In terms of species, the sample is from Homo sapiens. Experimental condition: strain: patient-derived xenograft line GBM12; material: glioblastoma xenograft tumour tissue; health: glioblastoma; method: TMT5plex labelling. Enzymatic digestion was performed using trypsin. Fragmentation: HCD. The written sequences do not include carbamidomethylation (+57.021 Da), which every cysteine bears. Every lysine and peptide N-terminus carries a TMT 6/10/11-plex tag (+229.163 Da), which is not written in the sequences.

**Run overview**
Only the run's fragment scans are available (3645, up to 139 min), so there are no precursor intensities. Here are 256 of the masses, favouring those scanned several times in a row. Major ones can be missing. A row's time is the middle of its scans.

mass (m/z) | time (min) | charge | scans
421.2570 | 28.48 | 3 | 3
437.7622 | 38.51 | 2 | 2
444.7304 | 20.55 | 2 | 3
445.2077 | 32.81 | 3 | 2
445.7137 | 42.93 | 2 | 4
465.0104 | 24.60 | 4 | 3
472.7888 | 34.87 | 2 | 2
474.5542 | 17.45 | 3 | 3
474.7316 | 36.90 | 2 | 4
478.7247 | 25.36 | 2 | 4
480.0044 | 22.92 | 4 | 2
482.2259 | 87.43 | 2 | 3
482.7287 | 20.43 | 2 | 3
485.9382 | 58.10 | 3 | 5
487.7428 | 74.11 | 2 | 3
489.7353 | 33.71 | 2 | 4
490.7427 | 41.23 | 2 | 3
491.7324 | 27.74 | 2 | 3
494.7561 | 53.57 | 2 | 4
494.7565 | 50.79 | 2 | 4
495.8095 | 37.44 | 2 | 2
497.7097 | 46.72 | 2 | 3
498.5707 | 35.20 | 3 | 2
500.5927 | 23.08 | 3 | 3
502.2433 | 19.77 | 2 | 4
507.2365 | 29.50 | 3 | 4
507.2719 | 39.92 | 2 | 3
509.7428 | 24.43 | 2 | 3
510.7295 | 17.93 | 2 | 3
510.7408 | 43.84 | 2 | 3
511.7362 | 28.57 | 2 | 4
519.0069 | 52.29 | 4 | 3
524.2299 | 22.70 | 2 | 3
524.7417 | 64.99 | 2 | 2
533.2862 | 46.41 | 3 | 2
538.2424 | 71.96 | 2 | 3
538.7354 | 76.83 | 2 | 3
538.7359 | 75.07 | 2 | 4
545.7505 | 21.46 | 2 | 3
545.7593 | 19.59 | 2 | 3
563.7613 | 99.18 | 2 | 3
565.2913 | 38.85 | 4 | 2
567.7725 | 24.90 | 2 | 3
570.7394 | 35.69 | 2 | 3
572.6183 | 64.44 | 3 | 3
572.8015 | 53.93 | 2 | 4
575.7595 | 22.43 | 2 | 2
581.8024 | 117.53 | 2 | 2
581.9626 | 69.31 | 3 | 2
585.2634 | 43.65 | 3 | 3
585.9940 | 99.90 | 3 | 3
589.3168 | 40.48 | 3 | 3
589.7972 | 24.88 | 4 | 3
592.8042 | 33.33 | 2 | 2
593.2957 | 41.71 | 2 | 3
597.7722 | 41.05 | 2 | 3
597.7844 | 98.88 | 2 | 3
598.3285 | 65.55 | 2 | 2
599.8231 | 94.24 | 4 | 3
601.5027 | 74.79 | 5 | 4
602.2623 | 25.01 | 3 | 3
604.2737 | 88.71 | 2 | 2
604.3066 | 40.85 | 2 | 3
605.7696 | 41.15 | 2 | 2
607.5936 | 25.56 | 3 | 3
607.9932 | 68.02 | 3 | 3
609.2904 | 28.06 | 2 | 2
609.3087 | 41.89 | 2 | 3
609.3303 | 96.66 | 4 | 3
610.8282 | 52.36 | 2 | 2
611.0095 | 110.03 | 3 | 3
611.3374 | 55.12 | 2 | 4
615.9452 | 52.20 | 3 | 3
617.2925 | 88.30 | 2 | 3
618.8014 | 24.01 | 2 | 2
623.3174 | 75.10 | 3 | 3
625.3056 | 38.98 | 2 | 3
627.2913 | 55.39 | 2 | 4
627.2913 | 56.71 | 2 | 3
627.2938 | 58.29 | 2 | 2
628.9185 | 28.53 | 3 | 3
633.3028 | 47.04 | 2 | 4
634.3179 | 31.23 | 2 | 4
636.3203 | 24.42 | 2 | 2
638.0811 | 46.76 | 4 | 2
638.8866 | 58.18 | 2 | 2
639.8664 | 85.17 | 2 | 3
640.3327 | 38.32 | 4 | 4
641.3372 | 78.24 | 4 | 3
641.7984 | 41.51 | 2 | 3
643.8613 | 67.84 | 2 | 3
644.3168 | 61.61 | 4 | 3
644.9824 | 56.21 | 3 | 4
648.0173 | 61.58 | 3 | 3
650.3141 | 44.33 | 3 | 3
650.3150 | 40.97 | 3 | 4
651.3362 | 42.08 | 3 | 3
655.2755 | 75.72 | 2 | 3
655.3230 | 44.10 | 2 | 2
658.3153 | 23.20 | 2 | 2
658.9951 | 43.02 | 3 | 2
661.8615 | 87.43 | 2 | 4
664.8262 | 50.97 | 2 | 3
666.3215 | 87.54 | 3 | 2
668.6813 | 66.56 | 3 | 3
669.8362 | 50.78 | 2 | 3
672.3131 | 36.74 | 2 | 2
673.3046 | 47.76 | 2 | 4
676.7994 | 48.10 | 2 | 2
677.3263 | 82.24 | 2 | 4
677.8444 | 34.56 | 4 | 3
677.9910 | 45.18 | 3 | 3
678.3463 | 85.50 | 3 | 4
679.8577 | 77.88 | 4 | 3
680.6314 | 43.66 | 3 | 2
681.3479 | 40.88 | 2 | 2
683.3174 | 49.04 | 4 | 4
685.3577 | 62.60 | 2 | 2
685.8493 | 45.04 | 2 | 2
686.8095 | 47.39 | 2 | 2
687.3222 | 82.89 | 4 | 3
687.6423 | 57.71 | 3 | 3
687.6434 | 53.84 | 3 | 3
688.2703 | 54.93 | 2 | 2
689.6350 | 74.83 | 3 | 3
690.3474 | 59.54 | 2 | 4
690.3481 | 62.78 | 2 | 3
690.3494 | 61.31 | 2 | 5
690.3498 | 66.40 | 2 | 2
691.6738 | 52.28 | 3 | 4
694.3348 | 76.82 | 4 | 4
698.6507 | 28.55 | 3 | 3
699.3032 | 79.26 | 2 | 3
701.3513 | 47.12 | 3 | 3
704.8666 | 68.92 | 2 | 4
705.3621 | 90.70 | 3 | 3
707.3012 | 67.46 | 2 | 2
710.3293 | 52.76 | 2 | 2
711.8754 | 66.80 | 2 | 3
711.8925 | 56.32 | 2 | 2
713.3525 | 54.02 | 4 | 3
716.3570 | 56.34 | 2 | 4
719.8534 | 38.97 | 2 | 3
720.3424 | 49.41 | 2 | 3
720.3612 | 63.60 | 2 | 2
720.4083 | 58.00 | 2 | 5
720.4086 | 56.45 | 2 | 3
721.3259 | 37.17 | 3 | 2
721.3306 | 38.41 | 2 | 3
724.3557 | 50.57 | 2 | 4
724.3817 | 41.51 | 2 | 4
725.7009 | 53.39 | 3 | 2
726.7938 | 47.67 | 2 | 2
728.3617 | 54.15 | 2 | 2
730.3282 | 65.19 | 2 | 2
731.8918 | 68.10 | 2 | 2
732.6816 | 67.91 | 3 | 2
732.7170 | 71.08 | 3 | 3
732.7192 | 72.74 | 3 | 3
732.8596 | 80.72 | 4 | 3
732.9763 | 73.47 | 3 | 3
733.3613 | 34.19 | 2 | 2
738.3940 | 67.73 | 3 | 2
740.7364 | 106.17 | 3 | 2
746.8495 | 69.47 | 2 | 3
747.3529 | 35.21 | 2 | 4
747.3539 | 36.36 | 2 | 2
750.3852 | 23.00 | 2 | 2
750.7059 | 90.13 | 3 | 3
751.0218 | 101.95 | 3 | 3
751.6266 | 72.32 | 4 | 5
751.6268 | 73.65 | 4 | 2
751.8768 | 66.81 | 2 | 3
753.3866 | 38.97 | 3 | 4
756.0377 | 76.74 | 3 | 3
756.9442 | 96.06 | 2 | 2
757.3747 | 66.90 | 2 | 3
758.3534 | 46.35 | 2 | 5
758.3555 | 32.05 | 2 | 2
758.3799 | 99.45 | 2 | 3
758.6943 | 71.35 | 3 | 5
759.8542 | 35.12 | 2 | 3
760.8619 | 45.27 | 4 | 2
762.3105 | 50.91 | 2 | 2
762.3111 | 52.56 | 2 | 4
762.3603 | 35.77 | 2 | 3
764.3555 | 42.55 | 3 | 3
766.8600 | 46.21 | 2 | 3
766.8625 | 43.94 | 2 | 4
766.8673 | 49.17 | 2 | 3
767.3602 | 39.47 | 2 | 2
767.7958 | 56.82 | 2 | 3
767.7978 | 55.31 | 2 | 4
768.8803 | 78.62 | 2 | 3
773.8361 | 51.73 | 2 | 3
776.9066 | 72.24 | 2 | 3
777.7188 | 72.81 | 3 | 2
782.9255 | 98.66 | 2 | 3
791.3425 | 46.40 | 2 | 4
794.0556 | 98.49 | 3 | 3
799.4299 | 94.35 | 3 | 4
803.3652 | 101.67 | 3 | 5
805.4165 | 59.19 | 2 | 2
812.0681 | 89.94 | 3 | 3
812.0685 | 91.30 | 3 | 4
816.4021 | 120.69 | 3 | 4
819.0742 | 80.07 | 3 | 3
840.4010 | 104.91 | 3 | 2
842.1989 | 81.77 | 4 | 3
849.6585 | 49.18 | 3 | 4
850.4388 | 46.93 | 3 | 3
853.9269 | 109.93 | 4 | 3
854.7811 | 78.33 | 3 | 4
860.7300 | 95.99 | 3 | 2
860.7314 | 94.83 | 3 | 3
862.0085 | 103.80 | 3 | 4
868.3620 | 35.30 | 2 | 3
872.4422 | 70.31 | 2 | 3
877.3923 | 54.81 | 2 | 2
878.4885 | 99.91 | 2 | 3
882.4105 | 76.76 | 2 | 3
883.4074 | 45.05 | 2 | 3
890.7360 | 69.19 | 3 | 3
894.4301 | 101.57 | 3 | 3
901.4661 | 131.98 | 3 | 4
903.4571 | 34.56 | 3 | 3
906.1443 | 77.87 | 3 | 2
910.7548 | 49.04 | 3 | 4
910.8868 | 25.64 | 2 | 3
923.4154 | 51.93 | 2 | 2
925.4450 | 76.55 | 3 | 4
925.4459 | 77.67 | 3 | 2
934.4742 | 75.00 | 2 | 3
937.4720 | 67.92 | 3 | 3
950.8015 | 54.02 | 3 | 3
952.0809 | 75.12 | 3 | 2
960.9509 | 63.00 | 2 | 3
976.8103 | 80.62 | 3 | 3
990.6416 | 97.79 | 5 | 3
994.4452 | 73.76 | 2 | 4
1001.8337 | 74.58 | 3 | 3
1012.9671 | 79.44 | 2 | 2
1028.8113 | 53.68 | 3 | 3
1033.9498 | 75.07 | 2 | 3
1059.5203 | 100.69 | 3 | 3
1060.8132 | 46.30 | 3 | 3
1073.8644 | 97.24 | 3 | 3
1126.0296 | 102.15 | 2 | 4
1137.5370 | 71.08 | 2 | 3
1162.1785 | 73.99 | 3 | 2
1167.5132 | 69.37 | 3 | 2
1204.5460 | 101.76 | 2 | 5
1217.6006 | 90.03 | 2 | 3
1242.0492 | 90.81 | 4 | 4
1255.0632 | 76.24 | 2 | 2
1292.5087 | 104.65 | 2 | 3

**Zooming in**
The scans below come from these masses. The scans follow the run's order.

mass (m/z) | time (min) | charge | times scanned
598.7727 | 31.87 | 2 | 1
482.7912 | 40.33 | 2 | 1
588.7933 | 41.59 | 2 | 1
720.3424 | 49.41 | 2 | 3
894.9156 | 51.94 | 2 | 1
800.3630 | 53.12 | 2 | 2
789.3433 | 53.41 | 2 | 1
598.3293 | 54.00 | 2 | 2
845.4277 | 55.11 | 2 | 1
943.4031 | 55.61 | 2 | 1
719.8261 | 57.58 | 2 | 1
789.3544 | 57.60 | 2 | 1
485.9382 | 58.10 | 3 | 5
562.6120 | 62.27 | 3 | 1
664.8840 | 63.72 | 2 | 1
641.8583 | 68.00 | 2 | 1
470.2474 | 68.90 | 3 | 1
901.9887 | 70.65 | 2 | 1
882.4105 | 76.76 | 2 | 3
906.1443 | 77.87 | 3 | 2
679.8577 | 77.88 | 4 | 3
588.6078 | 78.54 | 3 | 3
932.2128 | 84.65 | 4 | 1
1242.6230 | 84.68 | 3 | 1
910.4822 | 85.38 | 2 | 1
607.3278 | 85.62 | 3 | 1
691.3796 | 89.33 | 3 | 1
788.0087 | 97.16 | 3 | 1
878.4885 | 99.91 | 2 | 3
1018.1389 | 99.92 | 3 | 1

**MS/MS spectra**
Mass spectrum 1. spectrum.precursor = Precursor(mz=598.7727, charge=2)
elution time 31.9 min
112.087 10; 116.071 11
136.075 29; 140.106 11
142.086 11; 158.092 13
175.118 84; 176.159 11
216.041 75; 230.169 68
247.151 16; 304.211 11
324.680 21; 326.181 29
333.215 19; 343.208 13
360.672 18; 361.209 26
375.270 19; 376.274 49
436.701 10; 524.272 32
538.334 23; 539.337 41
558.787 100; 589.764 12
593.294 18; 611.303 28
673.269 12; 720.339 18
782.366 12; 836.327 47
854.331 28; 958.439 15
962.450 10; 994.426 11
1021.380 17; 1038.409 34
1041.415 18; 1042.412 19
What each peak is: 175.118 is y1, 343.208 is y3, 673.269 is y5, 836.327 is y6, 361.209 is b1, 524.272 is b2, 611.303 is b3, 854.331 is b4, 158.092 is y1-NH3, 326.181 is y3-NH3, 593.294 is b3-H2O, 333.215 is a1, 589.764 is precursor-H2O++, 112.087 is imm. R-NH3, 136.075 is imm. Y, 216.041 is imm. Y(ph), 230.169 is tag ion
Top hit: MYSY(+79.97)PAR, probability 99%

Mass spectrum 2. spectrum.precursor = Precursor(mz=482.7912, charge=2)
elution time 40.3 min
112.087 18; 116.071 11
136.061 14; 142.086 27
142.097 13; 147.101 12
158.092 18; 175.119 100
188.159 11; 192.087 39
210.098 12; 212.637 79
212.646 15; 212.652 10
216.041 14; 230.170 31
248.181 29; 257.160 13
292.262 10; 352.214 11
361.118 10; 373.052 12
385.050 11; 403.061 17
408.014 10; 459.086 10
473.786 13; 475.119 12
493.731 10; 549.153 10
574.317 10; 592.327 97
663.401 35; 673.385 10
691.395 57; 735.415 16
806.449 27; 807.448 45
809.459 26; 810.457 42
What each peak is: 175.119 is y1, 592.327 is b4, 691.395 is b5, 158.092 is y1-NH3, 257.160 is y2-NH3, 574.317 is b4-H2O, 673.385 is b5-H2O, 663.401 is a5, 473.786 is precursor-H2O++, 112.087 is imm. R-NH3, 230.170 is tag ion
Top hit: GAFSVVR, probability 60%

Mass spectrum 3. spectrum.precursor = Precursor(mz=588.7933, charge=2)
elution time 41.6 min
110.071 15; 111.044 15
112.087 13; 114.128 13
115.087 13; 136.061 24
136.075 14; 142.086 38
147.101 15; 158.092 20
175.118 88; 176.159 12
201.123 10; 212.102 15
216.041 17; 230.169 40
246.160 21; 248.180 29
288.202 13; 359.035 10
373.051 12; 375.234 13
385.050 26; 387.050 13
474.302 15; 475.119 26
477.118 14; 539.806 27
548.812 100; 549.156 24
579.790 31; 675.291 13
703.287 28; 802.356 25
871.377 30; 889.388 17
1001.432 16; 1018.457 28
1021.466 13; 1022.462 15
What each peak is: 175.118 is y1, 288.202 is y2, 375.234 is y3, 474.302 is y4, 703.287 is b3, 802.356 is b4, 889.388 is b5, 158.092 is y1-NH3, 871.377 is b5-H2O, 675.291 is a3, 539.806 is precursor-H3PO4++, 579.790 is precursor-H2O++, 112.087 is imm. R-NH3, 136.075 is imm. Y, 216.041 is imm. Y(ph), 230.169 is tag ion
Top hit: TY(+79.97)EVSLR, probability 98%

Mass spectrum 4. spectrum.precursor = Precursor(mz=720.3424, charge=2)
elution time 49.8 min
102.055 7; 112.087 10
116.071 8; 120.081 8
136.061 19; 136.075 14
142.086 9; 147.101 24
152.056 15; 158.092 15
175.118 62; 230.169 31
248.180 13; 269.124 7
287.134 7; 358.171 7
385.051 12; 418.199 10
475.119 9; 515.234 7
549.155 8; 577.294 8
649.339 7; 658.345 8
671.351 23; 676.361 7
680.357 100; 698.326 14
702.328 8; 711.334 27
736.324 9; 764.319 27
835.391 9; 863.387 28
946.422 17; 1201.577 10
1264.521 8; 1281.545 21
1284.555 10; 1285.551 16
What each peak is: 175.118 is y1, 577.294 is y5, 676.361 is y6, 764.319 is b4, 863.387 is b5, 158.092 is y1-NH3, 287.134 is y2-NH3, 358.171 is y3-NH3, 658.345 is y6-H2O, 946.422 is b6-H2O, 736.324 is a4, 835.391 is a5, 671.351 is precursor-H3PO4++, 711.334 is precursor-H2O++, 102.055 is imm. E, 112.087 is imm. R-NH3, 120.081 is imm. F, 136.075 is imm. Y, 230.169 is tag ion
Top hit: GY(+79.97)SFVTTAER, probability 90%

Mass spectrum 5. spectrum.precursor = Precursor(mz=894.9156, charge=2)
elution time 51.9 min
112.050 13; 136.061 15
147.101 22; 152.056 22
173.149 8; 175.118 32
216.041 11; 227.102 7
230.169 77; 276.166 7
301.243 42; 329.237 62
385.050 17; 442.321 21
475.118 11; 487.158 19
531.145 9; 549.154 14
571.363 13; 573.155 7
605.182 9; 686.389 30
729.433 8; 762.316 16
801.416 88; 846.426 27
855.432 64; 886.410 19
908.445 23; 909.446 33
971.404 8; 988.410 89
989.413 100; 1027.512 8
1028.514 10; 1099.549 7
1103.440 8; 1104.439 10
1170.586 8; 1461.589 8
What each peak is: 175.118 is y1, 276.166 is y2, 762.316 is y6, 988.410 is y8, 1103.440 is y9, 329.237 is b1, 442.321 is b2, 571.363 is b3, 686.389 is b4, 801.416 is b5, 1027.512 is b7, 301.243 is a1, 227.102 is internal-PE, 487.158 is internal-AAY(+79.97)T, 216.041 is imm. Y(ph), 230.169 is tag ion, 989.413 is y8 iso1, 1104.439 is y9 iso1
Top hit: VLEDDPEAAY(+79.97)TTR, probability 98%

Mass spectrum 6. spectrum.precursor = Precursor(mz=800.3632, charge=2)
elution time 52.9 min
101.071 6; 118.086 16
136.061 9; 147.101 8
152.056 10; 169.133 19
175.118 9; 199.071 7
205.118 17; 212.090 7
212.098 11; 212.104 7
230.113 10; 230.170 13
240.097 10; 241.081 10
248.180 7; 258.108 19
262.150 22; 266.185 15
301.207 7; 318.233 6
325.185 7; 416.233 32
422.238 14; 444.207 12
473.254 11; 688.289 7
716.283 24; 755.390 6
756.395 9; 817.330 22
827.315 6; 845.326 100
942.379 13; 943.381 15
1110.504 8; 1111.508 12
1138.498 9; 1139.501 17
What each peak is: 118.086 is y1, 205.118 is y2, 755.390 is y7, 301.207 is b1, 416.233 is b2, 473.254 is b3, 716.283 is b4, 845.326 is b5, 942.379 is b6, 1138.498 is b8, 444.207 is y4-H2O, 827.315 is b5-H2O, 688.289 is a4, 817.330 is a5, 1110.504 is a8, 230.113 is internal-QE-CO, 240.097 is internal-QE-H2O, 258.108 is internal-QE, 325.185 is internal-PVQ, 422.238 is internal-PPVQ, 101.071 is imm. Q, 230.170 is tag ion, 943.381 is b6 iso1
Top hit: ADGY(+79.97)EPPVQESV, probability 99%

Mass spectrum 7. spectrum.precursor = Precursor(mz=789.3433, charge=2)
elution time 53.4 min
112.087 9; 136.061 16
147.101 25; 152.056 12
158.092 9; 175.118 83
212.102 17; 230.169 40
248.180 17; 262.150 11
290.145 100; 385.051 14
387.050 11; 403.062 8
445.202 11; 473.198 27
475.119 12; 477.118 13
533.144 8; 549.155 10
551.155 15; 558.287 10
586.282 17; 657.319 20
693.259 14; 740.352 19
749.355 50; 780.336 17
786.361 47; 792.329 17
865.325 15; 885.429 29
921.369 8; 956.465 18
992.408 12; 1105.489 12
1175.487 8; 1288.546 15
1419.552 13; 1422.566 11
What each peak is: 175.118 is y1, 290.145 is y2, 693.259 is y6, 792.329 is y7, 921.369 is y8, 992.408 is y9, 1105.489 is y10, 473.198 is b1, 586.282 is b2, 657.319 is b3, 786.361 is b4, 885.429 is b5, 956.465 is b6, 1288.546 is b9, 158.092 is y1-NH3, 445.202 is a1, 558.287 is a2, 740.352 is precursor-H3PO4++, 780.336 is precursor-H2O++, 112.087 is imm. R-NH3, 230.169 is tag ion
Top hit: Y(+79.97)LAEVACGDDR, probability 99%

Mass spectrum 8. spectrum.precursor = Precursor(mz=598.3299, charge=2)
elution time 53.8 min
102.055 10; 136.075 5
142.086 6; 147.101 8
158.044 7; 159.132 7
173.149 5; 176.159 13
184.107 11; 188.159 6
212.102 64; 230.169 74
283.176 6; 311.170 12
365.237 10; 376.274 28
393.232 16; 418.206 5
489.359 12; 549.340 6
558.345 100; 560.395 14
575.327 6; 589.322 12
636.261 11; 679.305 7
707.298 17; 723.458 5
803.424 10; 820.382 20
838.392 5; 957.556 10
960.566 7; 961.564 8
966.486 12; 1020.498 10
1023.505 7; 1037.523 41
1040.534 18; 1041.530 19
What each peak is: none
Top hit: none found

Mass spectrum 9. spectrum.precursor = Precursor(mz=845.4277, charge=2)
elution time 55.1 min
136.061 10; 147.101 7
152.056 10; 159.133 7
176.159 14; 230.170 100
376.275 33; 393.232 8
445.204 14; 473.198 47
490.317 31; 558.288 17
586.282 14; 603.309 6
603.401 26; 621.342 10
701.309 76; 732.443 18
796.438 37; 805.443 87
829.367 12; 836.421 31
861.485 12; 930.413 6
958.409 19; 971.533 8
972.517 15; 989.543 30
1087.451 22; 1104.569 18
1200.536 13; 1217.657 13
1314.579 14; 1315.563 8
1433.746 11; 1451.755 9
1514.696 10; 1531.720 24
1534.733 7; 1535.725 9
What each peak is: 376.275 is y1, 490.317 is y2, 603.401 is y3, 732.443 is y4, 861.485 is y5, 989.543 is y6, 1104.569 is y7, 1217.657 is y8, 473.198 is b1, 586.282 is b2, 701.309 is b3, 829.367 is b4, 958.409 is b5, 1087.451 is b6, 1200.536 is b7, 1314.579 is b8, 971.533 is y6-H2O, 972.517 is y6-NH3, 445.204 is a1, 558.288 is a2, 930.413 is a5, 796.438 is precursor-H3PO4++, 836.421 is precursor-H2O++, 230.170 is tag ion
Top hit: Y(+79.97)IDQEELNK, probability 99%

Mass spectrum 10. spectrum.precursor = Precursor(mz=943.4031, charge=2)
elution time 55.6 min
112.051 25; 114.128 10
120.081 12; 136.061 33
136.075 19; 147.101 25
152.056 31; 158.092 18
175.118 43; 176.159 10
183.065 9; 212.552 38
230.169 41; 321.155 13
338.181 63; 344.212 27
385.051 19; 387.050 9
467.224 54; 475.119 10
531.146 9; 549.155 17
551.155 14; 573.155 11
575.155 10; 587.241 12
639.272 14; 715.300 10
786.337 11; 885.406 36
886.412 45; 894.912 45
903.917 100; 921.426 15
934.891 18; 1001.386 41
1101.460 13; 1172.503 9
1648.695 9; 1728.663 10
What each peak is: 175.118 is y1, 338.181 is y2, 467.224 is y3, 639.272 is y5, 786.337 is y6, 885.406 is y7, 344.212 is b1, 587.241 is b2, 715.300 is b3, 1001.386 is b6, 158.092 is y1-NH3, 321.155 is y2-NH3, 934.891 is precursor-NH3++, 120.081 is imm. F, 136.075 is imm. Y, 230.169 is tag ion
Top hit: NY(+79.97)QNGDVFGDEYR, probability 99%

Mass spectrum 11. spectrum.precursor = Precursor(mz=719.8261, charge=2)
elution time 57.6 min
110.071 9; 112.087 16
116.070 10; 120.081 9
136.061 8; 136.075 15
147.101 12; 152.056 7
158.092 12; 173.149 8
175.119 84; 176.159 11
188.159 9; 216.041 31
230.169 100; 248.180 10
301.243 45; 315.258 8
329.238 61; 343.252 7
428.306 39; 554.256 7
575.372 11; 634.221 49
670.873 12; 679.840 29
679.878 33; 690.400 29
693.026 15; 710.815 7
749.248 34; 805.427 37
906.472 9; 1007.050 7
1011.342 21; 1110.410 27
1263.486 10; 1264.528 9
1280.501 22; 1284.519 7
What each peak is: 175.119 is y1, 634.221 is y4, 749.248 is y5, 1011.342 is y7, 1110.410 is y8, 329.238 is b1, 428.306 is b2, 575.372 is b3, 690.400 is b4, 805.427 is b5, 906.472 is b6, 1264.528 is b8, 158.092 is y1-NH3, 301.243 is a1, 710.815 is precursor-H2O++, 112.087 is imm. R-NH3, 120.081 is imm. F, 136.075 is imm. Y, 216.041 is imm. Y(ph), 230.169 is tag ion
Top hit: VVFDDTY(+79.97)DR, probability 99%

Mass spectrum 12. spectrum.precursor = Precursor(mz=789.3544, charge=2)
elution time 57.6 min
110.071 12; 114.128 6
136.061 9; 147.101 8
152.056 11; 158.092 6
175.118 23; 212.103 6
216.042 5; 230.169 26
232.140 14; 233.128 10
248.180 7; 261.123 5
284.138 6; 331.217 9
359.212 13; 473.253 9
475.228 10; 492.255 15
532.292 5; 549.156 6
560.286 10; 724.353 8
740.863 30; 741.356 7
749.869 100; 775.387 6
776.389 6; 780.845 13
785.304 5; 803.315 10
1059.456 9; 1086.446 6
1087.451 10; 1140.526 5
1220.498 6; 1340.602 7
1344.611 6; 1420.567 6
What each peak is: 175.118 is y1, 232.140 is y2, 492.255 is y4, 775.387 is y6, 359.212 is b1, 473.253 is b2, 560.286 is b3, 803.315 is b4, 1086.446 is b6, 158.092 is y1-NH3, 475.228 is y4-NH3, 785.304 is b4-H2O, 331.217 is a1, 532.292 is a3, 216.042 is imm. Y(ph), 230.169 is tag ion
Top hit: ENSY(+79.97)PWPYGR, probability 99%

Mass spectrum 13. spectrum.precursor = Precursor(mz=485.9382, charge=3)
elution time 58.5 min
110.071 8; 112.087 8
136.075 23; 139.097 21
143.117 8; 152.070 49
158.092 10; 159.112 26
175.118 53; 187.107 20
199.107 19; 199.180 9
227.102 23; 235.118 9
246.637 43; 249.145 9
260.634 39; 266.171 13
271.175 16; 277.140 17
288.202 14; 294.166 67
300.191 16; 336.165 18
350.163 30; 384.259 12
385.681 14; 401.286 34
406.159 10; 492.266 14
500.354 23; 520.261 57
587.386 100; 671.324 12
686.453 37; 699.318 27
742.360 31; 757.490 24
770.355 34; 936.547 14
What each peak is: 175.118 is y1, 288.202 is y2, 158.092 is y1-NH3, 271.175 is y2-NH3, 112.087 is imm. R-NH3
Top hit: DKAVES(+79.97)LR, probability 90%

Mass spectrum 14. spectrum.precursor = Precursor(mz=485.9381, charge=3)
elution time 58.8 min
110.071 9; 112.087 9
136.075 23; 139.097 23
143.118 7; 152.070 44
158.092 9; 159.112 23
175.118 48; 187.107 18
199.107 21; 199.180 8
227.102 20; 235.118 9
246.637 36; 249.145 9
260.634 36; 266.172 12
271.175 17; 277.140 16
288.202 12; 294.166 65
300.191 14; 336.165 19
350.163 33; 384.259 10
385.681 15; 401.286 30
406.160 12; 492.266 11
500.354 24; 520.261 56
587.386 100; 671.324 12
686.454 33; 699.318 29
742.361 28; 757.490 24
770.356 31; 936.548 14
What each peak is: 175.118 is y1, 288.202 is y2, 158.092 is y1-NH3, 271.175 is y2-NH3, 112.087 is imm. R-NH3
Top hit: DKAVES(+79.97)LR, probability 90%

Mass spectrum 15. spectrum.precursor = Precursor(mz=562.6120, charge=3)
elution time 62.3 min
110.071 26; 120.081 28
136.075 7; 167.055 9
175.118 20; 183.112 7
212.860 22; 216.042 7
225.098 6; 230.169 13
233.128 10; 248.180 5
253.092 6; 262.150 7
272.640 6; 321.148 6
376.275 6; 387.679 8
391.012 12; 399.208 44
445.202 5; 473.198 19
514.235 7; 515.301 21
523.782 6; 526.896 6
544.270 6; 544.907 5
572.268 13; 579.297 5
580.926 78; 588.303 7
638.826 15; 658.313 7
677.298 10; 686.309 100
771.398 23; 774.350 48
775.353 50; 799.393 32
What each peak is: 175.118 is y1, 262.150 is y2, 399.208 is y3, 514.235 is y4, 677.298 is y5, 774.350 is y6, 387.679 is y6++, 473.198 is b1, 572.268 is b2, 686.309 is b3, 799.393 is b4, 445.202 is a1, 544.270 is a2, 658.313 is a3, 771.398 is a4, 225.098 is internal-HS, 253.092 is internal-DH, 110.071 is imm. H, 136.075 is imm. Y, 216.042 is imm. Y(ph), 230.169 is tag ion
Top hit: Y(+79.97)VNILPYDHSR, probability 99%

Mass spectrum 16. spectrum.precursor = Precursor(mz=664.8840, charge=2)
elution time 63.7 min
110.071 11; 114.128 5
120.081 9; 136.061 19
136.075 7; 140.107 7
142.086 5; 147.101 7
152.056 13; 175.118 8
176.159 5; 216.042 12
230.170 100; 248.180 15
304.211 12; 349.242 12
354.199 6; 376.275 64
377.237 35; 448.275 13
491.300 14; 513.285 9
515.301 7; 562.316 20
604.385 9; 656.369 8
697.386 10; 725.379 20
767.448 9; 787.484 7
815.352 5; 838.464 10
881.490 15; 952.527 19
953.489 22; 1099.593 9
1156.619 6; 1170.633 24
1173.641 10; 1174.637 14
What each peak is: 376.275 is y1, 491.300 is y2, 604.385 is y3, 767.448 is y4, 881.490 is y5, 952.527 is y6, 377.237 is b1, 448.275 is b2, 562.316 is b3, 725.379 is b4, 838.464 is b5, 953.489 is b6, 349.242 is a1, 697.386 is a4, 656.369 is precursor-NH3++, 120.081 is imm. F, 136.075 is imm. Y, 230.170 is tag ion
Top hit: FANYIDK, probability 99%

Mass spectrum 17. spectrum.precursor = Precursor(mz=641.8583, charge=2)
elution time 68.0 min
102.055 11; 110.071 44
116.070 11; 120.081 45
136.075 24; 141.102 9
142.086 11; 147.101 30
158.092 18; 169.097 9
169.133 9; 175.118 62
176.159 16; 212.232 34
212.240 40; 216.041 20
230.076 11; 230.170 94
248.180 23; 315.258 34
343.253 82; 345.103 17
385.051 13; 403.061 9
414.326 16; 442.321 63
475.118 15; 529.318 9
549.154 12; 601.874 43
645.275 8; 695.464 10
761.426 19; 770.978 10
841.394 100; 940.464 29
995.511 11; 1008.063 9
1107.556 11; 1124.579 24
What each peak is: 175.118 is y1, 645.275 is y5, 841.394 is y7, 940.464 is y8, 343.253 is b1, 442.321 is b2, 695.464 is b5, 995.511 is b7, 158.092 is y1-NH3, 315.258 is a1, 414.326 is a2, 136.075 is imm. Y, 216.041 is imm. Y(ph), 230.170 is tag ion
Top hit: LVPVGY(+79.97)GIR, probability 99%

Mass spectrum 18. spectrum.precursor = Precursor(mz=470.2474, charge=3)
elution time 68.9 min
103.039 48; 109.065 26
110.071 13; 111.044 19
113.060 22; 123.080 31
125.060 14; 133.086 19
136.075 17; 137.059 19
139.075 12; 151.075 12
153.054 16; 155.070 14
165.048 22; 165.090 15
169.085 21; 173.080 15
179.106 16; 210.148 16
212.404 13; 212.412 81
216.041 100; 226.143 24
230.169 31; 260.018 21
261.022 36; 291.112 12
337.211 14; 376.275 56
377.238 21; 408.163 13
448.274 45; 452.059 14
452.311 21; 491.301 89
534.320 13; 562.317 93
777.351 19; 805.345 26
Relative to scan 16, this peptide measures about 79.97 Da heavier. Recurring here: that scan's b1, b2, b3, y1 and y2. Shifted by that mass: that scan's b4 to 805.345.
What each peak is: 376.275 is y1, 491.301 is y2, 377.238 is b1, 448.274 is b2, 562.317 is b3, 805.345 is b4, 534.320 is a3, 777.351 is a4, 136.075 is imm. Y, 216.041 is imm. Y(ph), 230.169 is tag ion
Top hit: FANY(+79.97)IDK, probability 99%

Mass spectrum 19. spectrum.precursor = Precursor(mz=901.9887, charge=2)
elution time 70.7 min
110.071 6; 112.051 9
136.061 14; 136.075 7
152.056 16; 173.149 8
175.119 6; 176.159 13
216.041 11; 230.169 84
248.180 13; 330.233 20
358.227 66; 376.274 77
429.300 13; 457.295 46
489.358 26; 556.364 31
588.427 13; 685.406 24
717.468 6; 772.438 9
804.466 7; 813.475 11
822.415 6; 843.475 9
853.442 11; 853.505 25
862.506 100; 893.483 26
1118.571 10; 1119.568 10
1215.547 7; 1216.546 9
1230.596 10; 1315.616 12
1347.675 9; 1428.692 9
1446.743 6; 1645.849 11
What each peak is: 376.274 is y1, 489.358 is y2, 588.427 is y3, 717.468 is y4, 1118.571 is y7, 358.227 is b1, 457.295 is b2, 556.364 is b3, 685.406 is b4, 772.438 is b5, 843.475 is b6, 1215.547 is b8, 330.233 is a1, 429.300 is a2, 136.075 is imm. Y, 216.041 is imm. Y(ph), 230.169 is tag ion, 1119.568 is y7 iso1, 1216.546 is b8 iso1
Top hit: QVVESAY(+79.97)EVIK, probability 99%

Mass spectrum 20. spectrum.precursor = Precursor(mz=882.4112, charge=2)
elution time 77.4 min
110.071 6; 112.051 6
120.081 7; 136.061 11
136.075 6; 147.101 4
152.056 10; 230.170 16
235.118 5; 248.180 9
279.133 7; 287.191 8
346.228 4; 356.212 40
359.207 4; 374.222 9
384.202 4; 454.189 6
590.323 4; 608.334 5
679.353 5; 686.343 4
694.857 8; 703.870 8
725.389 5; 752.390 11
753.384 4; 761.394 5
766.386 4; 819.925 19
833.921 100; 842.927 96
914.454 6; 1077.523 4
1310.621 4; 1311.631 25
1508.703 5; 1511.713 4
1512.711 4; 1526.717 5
What each peak is: 279.133 is y2, 679.353 is y5, 766.386 is y6, 1310.621 is y10, 287.191 is b1, 454.189 is b2, 356.212 is b2-H3PO4, 590.323 is b4-H3PO4, 753.384 is b5-H3PO4, 110.071 is imm. H, 120.081 is imm. F, 136.075 is imm. Y, 230.170 is tag ion
Top hit: GS(+79.97)PHYFSPFRPY, probability 95%

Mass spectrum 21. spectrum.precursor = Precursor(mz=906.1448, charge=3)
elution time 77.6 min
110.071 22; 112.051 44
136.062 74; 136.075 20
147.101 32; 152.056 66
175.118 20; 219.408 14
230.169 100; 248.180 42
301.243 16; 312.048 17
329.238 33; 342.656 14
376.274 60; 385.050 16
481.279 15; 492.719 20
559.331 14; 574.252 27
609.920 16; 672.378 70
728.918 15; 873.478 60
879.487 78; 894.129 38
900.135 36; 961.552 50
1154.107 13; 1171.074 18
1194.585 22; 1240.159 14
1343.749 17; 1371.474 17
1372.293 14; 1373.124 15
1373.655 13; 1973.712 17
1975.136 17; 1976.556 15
What each peak is: 376.274 is y1, 961.552 is y6, 481.279 is y6++, 559.331 is y7++, 1343.749 is y9, 672.378 is y9++, 728.918 is y10++, 1194.585 is y17++, 329.238 is b1, 492.719 is b6++, 574.252 is b7++, 1373.655 is b9, 1171.074 is b17++, 301.243 is a1, 873.478 is precursor-H3PO4+++, 900.135 is precursor-H2O+++, 110.071 is imm. H, 136.075 is imm. Y, 230.169 is tag ion
Top hit: VSSTHY(+79.97)YLLPERPPYLDK, probability 75%; or VSSTHYY(+79.97)LLPERPPYLDK, probability 10%

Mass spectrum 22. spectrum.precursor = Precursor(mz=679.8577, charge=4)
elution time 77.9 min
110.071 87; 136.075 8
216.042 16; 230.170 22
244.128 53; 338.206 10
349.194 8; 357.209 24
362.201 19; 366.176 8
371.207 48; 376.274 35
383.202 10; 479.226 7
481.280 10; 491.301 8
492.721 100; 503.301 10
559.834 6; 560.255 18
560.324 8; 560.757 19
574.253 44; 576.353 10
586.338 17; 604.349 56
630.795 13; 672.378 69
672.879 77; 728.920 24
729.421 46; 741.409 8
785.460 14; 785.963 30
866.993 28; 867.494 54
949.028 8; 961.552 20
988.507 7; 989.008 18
What each peak is: 376.274 is y1, 491.301 is y2, 961.552 is y6, 481.280 is y6++, 672.378 is y9++, 728.920 is y10++, 785.460 is y11++, 866.993 is y12++, 988.507 is y13++, 503.301 is b3, 604.349 is b4, 741.409 is b5, 371.207 is b5++, 492.721 is b6++, 574.253 is b7++, 630.795 is b8++, 586.338 is b4-H2O, 362.201 is b5-H2O++, 576.353 is a4, 383.202 is internal-PER, 110.071 is imm. H, 136.075 is imm. Y, 216.042 is imm. Y(ph), 230.170 is tag ion, 672.879 is y9++ iso1, 867.494 is y12++ iso1
Top hit: VSSTHY(+79.97)YLLPERPPYLDK, probability 98%

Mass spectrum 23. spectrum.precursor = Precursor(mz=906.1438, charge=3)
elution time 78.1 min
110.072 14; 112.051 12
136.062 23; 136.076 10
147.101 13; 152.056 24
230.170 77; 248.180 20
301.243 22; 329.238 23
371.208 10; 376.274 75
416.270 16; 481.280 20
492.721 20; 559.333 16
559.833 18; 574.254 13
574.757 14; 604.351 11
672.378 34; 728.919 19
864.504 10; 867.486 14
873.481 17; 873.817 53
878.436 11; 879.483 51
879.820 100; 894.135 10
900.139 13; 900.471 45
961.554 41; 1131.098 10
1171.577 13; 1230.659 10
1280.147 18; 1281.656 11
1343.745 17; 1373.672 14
Same neutral mass as scan 22, at another charge and at about the same time. The peaks in common include that scan's b5++, b6++, b7++, y1, y6, y6++, y9++ and y10++.
What each peak is: 376.274 is y1, 864.504 is y5, 961.554 is y6, 481.280 is y6++, 559.333 is y7++, 1343.745 is y9, 672.378 is y9++, 728.919 is y10++, 329.238 is b1, 416.270 is b2, 604.351 is b4, 371.208 is b5++, 492.721 is b6++, 574.254 is b7++, 1373.672 is b9, 878.436 is b12++, 301.243 is a1, 873.481 is precursor-H3PO4+++, 900.139 is precursor-H2O+++, 900.471 is precursor-NH3+++, 110.072 is imm. H, 136.076 is imm. Y, 230.170 is tag ion, 559.833 is y7++ iso1, 574.757 is b7++ iso1
Top hit: VSSTHY(+79.97)YLLPERPPYLDK, probability 90%; or VSSTHYY(+79.97)LLPERPPYLDK, probability 10%

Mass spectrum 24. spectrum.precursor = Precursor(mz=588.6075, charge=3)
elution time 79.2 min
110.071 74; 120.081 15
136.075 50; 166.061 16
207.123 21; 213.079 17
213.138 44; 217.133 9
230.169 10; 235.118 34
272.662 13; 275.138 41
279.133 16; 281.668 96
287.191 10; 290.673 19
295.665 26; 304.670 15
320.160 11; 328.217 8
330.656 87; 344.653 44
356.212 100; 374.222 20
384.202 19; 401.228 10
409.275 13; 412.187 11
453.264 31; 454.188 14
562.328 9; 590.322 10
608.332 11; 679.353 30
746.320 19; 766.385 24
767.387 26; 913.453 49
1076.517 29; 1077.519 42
Same neutral mass as scan 20, in a different charge state, but 2 min later. Recurring here: that scan's b1, b2, y2, y5 and y6.
What each peak is: 279.133 is y2, 679.353 is y5, 766.385 is y6, 913.453 is y7, 1076.517 is y8, 287.191 is b1, 454.188 is b2, 344.653 is b4++, 356.212 is b2-H3PO4, 453.264 is b3-H3PO4, 590.322 is b4-H3PO4, 295.665 is b4-H3PO4++, 207.123 is internal-PH-CO, 235.118 is internal-PH, 401.228 is internal-PFR, 110.071 is imm. H, 120.081 is imm. F, 136.075 is imm. Y, 230.169 is tag ion
Top hit: GS(+79.97)PHYFSPFRPY, probability 95%

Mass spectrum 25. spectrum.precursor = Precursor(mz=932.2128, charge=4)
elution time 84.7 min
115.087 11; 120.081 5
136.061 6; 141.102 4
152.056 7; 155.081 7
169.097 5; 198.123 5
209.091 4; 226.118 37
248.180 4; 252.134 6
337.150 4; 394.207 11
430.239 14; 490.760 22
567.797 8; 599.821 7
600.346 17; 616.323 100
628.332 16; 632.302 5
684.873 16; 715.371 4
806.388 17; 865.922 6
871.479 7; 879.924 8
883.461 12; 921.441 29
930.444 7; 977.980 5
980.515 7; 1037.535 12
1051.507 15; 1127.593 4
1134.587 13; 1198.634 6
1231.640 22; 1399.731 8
What each peak is: 430.239 is y4, 600.346 is y6, 715.371 is y7, 883.461 is y9, 980.515 is y10, 490.760 is y10++, 1037.535 is y11, 1134.587 is y12, 567.797 is y12++, 1231.640 is y13, 616.323 is y13++, 1399.731 is y15, 871.479 is b5, 1127.593 is b8, 1198.634 is b9, 599.821 is b9++, 628.332 is b10++, 684.873 is b11++, 806.388 is b12++, 879.924 is b13++, 930.444 is b14++, 1051.507 is b16++, 921.441 is b14-H2O++, 977.980 is b15-H2O++, 141.102 is internal-PA-CO, 155.081 is internal-PG, 169.097 is internal-PA, 198.123 is internal-PQ-CO, 226.118 is internal-PQ, 252.134 is internal-PPG, 394.207 is internal-PQPA, 120.081 is imm. F
Top hit: LREQDANAAGLY(+79.97)FTLEPQPAPPGPPADAVPTGR, probability 99%

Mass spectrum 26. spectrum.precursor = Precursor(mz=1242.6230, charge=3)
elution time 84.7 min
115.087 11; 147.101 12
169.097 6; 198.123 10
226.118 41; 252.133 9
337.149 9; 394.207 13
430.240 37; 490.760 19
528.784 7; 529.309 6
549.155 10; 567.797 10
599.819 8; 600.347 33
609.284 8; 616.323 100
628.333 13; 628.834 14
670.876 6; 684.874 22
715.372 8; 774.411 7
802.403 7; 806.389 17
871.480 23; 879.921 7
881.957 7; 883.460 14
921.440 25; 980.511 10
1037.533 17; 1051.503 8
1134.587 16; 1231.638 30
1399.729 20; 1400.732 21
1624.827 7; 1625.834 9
The same neutral mass as scan 25, in a different charge state and at about the same time. Recurring here: scan 25's y10, y10++, y11, y12, y12++, y13, y13++ and y15.
What each peak is: 430.240 is y4, 529.309 is y5, 600.347 is y6, 715.372 is y7, 883.460 is y9, 980.511 is y10, 490.760 is y10++, 1037.533 is y11, 1134.587 is y12, 567.797 is y12++, 1231.638 is y13, 616.323 is y13++, 1399.729 is y15, 1624.827 is y17, 871.480 is b5, 528.784 is b7++, 599.819 is b9++, 628.333 is b10++, 684.874 is b11++, 806.389 is b12++, 879.921 is b13++, 1051.503 is b16++, 921.440 is b14-H2O++, 169.097 is internal-PA, 198.123 is internal-PQ-CO, 226.118 is internal-PQ, 252.133 is internal-PPG, 394.207 is internal-PQPA, 628.834 is b10++ iso1, 1400.732 is y15 iso1, 1625.834 is y17 iso1
Top hit: LREQDANAAGLY(+79.97)FTLEPQPAPPGPPADAVPTGR, probability 98%

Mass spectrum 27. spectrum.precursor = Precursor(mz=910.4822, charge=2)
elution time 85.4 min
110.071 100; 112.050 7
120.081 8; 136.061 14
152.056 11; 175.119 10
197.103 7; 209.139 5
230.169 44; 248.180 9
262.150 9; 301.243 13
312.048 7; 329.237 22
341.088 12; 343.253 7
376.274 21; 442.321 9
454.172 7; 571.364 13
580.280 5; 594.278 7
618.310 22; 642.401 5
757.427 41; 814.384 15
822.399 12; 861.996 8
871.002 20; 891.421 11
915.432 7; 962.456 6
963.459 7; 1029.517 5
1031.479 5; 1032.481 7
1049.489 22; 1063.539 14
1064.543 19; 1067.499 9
What each peak is: 376.274 is y1, 1063.539 is y6, 329.237 is b1, 442.321 is b2, 571.364 is b3, 642.401 is b4, 757.427 is b5, 301.243 is a1, 120.081 is imm. F, 230.169 is tag ion
Top hit: VLEADPY(+79.97)FTVK, probability 95%

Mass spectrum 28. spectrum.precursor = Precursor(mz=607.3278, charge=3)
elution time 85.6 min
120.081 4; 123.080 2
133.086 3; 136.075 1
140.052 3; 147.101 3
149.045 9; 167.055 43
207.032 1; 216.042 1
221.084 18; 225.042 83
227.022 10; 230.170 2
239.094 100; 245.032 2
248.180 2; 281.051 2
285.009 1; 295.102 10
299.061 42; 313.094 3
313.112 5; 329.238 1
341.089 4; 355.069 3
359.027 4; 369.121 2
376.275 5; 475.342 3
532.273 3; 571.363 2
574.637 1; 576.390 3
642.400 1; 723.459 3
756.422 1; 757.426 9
Same neutral mass as scan 27, at another charge and at about the same time. The peaks in common include scan 27's b1, b3, b4, b5 and y1.
What each peak is: 376.275 is y1, 475.342 is y2, 576.390 is y3, 723.459 is y4, 532.273 is y6++, 329.238 is b1, 571.363 is b3, 642.400 is b4, 757.426 is b5, 120.081 is imm. F, 136.075 is imm. Y, 216.042 is imm. Y(ph), 230.170 is tag ion
Top hit: VLEADPY(+79.97)FTVK, probability 90%

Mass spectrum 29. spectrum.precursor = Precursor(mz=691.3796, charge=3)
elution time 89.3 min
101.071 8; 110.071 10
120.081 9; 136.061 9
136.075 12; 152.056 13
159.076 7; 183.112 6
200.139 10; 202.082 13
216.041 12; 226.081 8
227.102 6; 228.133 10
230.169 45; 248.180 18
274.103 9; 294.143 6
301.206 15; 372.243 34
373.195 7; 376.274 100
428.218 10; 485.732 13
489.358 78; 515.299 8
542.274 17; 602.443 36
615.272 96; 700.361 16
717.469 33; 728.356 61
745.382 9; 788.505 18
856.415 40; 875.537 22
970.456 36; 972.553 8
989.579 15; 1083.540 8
What each peak is: 376.274 is y1, 489.358 is y2, 602.443 is y3, 717.469 is y4, 788.505 is y5, 875.537 is y6, 989.579 is y7, 301.206 is b1, 372.243 is b2, 615.272 is b3, 728.356 is b4, 856.415 is b5, 970.456 is b6, 1083.540 is b7, 972.553 is y7-NH3, 700.361 is a4, 159.076 is internal-SA, 200.139 is internal-NL-CO, 202.082 is internal-NS, 228.133 is internal-NL, 274.103 is internal-SAD, 101.071 is imm. Q, 136.075 is imm. Y, 216.041 is imm. Y(ph), 230.169 is tag ion
Top hit: AAY(+79.97)LQNLNSADLLK, probability 99%

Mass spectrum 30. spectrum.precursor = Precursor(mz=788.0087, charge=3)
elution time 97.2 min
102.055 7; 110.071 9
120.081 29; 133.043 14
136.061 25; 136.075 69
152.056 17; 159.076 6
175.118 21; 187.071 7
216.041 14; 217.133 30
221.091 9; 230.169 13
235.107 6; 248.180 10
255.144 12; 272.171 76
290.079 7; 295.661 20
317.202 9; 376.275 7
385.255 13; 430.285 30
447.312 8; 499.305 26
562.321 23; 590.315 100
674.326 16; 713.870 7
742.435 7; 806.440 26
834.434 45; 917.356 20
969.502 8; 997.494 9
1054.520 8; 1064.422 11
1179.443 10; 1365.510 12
What each peak is: 175.118 is y1, 272.171 is y2, 385.255 is y3, 674.326 is y5, 917.356 is y6, 1064.422 is y7, 1179.443 is y8, 1365.510 is y10, 317.202 is b1, 430.285 is b2, 590.315 is b3, 834.434 is b5, 997.494 is b6, 1054.520 is b7, 255.144 is y2-NH3, 562.321 is a3, 806.440 is a5, 969.502 is a6, 159.076 is internal-GE-CO, 187.071 is internal-GE, 221.091 is internal-YG, 290.079 is internal-CE, 102.055 is imm. E, 120.081 is imm. F, 133.043 is imm. C(cam), 136.075 is imm. Y, 216.041 is imm. Y(ph), 230.169 is tag ion
Top hit: SLCPFYGEDFY(+79.97)CEIPR, probability 99%

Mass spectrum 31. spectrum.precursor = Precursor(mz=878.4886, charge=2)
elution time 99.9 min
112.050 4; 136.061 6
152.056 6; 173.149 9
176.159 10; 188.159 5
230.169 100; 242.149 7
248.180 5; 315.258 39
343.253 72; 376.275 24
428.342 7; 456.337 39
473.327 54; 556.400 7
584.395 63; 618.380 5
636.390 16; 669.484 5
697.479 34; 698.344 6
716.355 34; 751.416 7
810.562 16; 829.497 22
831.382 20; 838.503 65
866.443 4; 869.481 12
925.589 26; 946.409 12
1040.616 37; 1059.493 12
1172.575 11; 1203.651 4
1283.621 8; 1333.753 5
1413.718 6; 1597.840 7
What each peak is: 376.275 is y1, 473.327 is y2, 716.355 is y3, 831.382 is y4, 946.409 is y5, 1059.493 is y6, 1172.575 is y7, 1413.718 is y9, 343.253 is b1, 456.337 is b2, 584.395 is b3, 697.479 is b4, 810.562 is b5, 925.589 is b6, 1040.616 is b7, 698.344 is y3-H2O, 315.258 is a1, 428.342 is a2, 556.400 is a3, 669.484 is a4, 829.497 is precursor-H3PO4++, 869.481 is precursor-H2O++, 242.149 is internal-IQ, 230.169 is tag ion
Top hit: IIQLLDDY(+79.97)PK, probability 99%

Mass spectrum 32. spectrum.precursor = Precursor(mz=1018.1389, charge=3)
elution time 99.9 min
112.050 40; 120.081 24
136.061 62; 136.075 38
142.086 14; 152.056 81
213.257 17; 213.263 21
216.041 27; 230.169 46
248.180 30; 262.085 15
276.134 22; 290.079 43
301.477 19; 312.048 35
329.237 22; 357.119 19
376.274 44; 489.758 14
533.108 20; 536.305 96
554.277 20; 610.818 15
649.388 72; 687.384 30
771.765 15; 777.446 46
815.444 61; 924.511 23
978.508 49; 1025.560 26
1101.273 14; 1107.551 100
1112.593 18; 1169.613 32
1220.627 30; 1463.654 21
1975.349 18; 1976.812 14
What each peak is: 376.274 is y1, 536.305 is y2, 649.388 is y3, 777.446 is y4, 924.511 is y5, 1025.560 is y6, 1112.593 is y7, 1169.613 is y8, 329.237 is b1, 687.384 is b4, 815.444 is b5, 978.508 is b6, 1107.551 is b7, 1220.627 is b8, 1463.654 is b9, 262.085 is internal-CE-CO, 276.134 is internal-FQ, 290.079 is internal-CE, 357.119 is internal-LY(+79.97), 533.108 is internal-Y(+79.97)CE, 120.081 is imm. F, 136.075 is imm. Y, 216.041 is imm. Y(ph), 230.169 is tag ion
Top hit: VTQEQYELY(+79.97)CEMGSTFQLCK, probability 99%

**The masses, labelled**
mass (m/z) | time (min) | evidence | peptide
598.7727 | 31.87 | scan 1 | MYSY(+79.97)PAR
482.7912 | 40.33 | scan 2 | GAFSVVR (uncertain)
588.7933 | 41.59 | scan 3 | TY(+79.97)EVSLR
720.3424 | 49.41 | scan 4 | GY(+79.97)SFVTTAER
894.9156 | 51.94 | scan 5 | VLEDDPEAAY(+79.97)TTR
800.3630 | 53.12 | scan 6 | ADGY(+79.97)EPPVQESV
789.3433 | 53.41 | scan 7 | Y(+79.97)LAEVACGDDR
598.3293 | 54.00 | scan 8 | unassigned
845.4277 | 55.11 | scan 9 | Y(+79.97)IDQEELNK
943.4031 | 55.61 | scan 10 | NY(+79.97)QNGDVFGDEYR
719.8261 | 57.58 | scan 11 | VVFDDTY(+79.97)DR
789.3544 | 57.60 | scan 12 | ENSY(+79.97)PWPYGR
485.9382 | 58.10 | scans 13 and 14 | DKAVES(+79.97)LR
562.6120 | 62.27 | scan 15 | Y(+79.97)VNILPYDHSR
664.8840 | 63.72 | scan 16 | FANYIDK
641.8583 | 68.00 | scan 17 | LVPVGY(+79.97)GIR
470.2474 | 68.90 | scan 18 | FANY(+79.97)IDK
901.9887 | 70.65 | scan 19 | QVVESAY(+79.97)EVIK
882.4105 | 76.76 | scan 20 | GS(+79.97)PHYFSPFRPY
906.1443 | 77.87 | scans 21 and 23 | VSSTHY(+79.97)YLLPERPPYLDK (site uncertain)
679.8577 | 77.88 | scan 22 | VSSTHY(+79.97)YLLPERPPYLDK
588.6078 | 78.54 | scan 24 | GS(+79.97)PHYFSPFRPY
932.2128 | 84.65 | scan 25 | LREQDANAAGLY(+79.97)FTLEPQPAPPGPPADAVPTGR
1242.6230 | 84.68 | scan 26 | LREQDANAAGLY(+79.97)FTLEPQPAPPGPPADAVPTGR
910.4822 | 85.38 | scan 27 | VLEADPY(+79.97)FTVK
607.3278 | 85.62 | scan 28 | VLEADPY(+79.97)FTVK
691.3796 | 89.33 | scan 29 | AAY(+79.97)LQNLNSADLLK
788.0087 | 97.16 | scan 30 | SLCPFYGEDFY(+79.97)CEIPR
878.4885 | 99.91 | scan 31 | IIQLLDDY(+79.97)PK
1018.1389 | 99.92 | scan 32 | VTQEQYELY(+79.97)CEMGSTFQLCK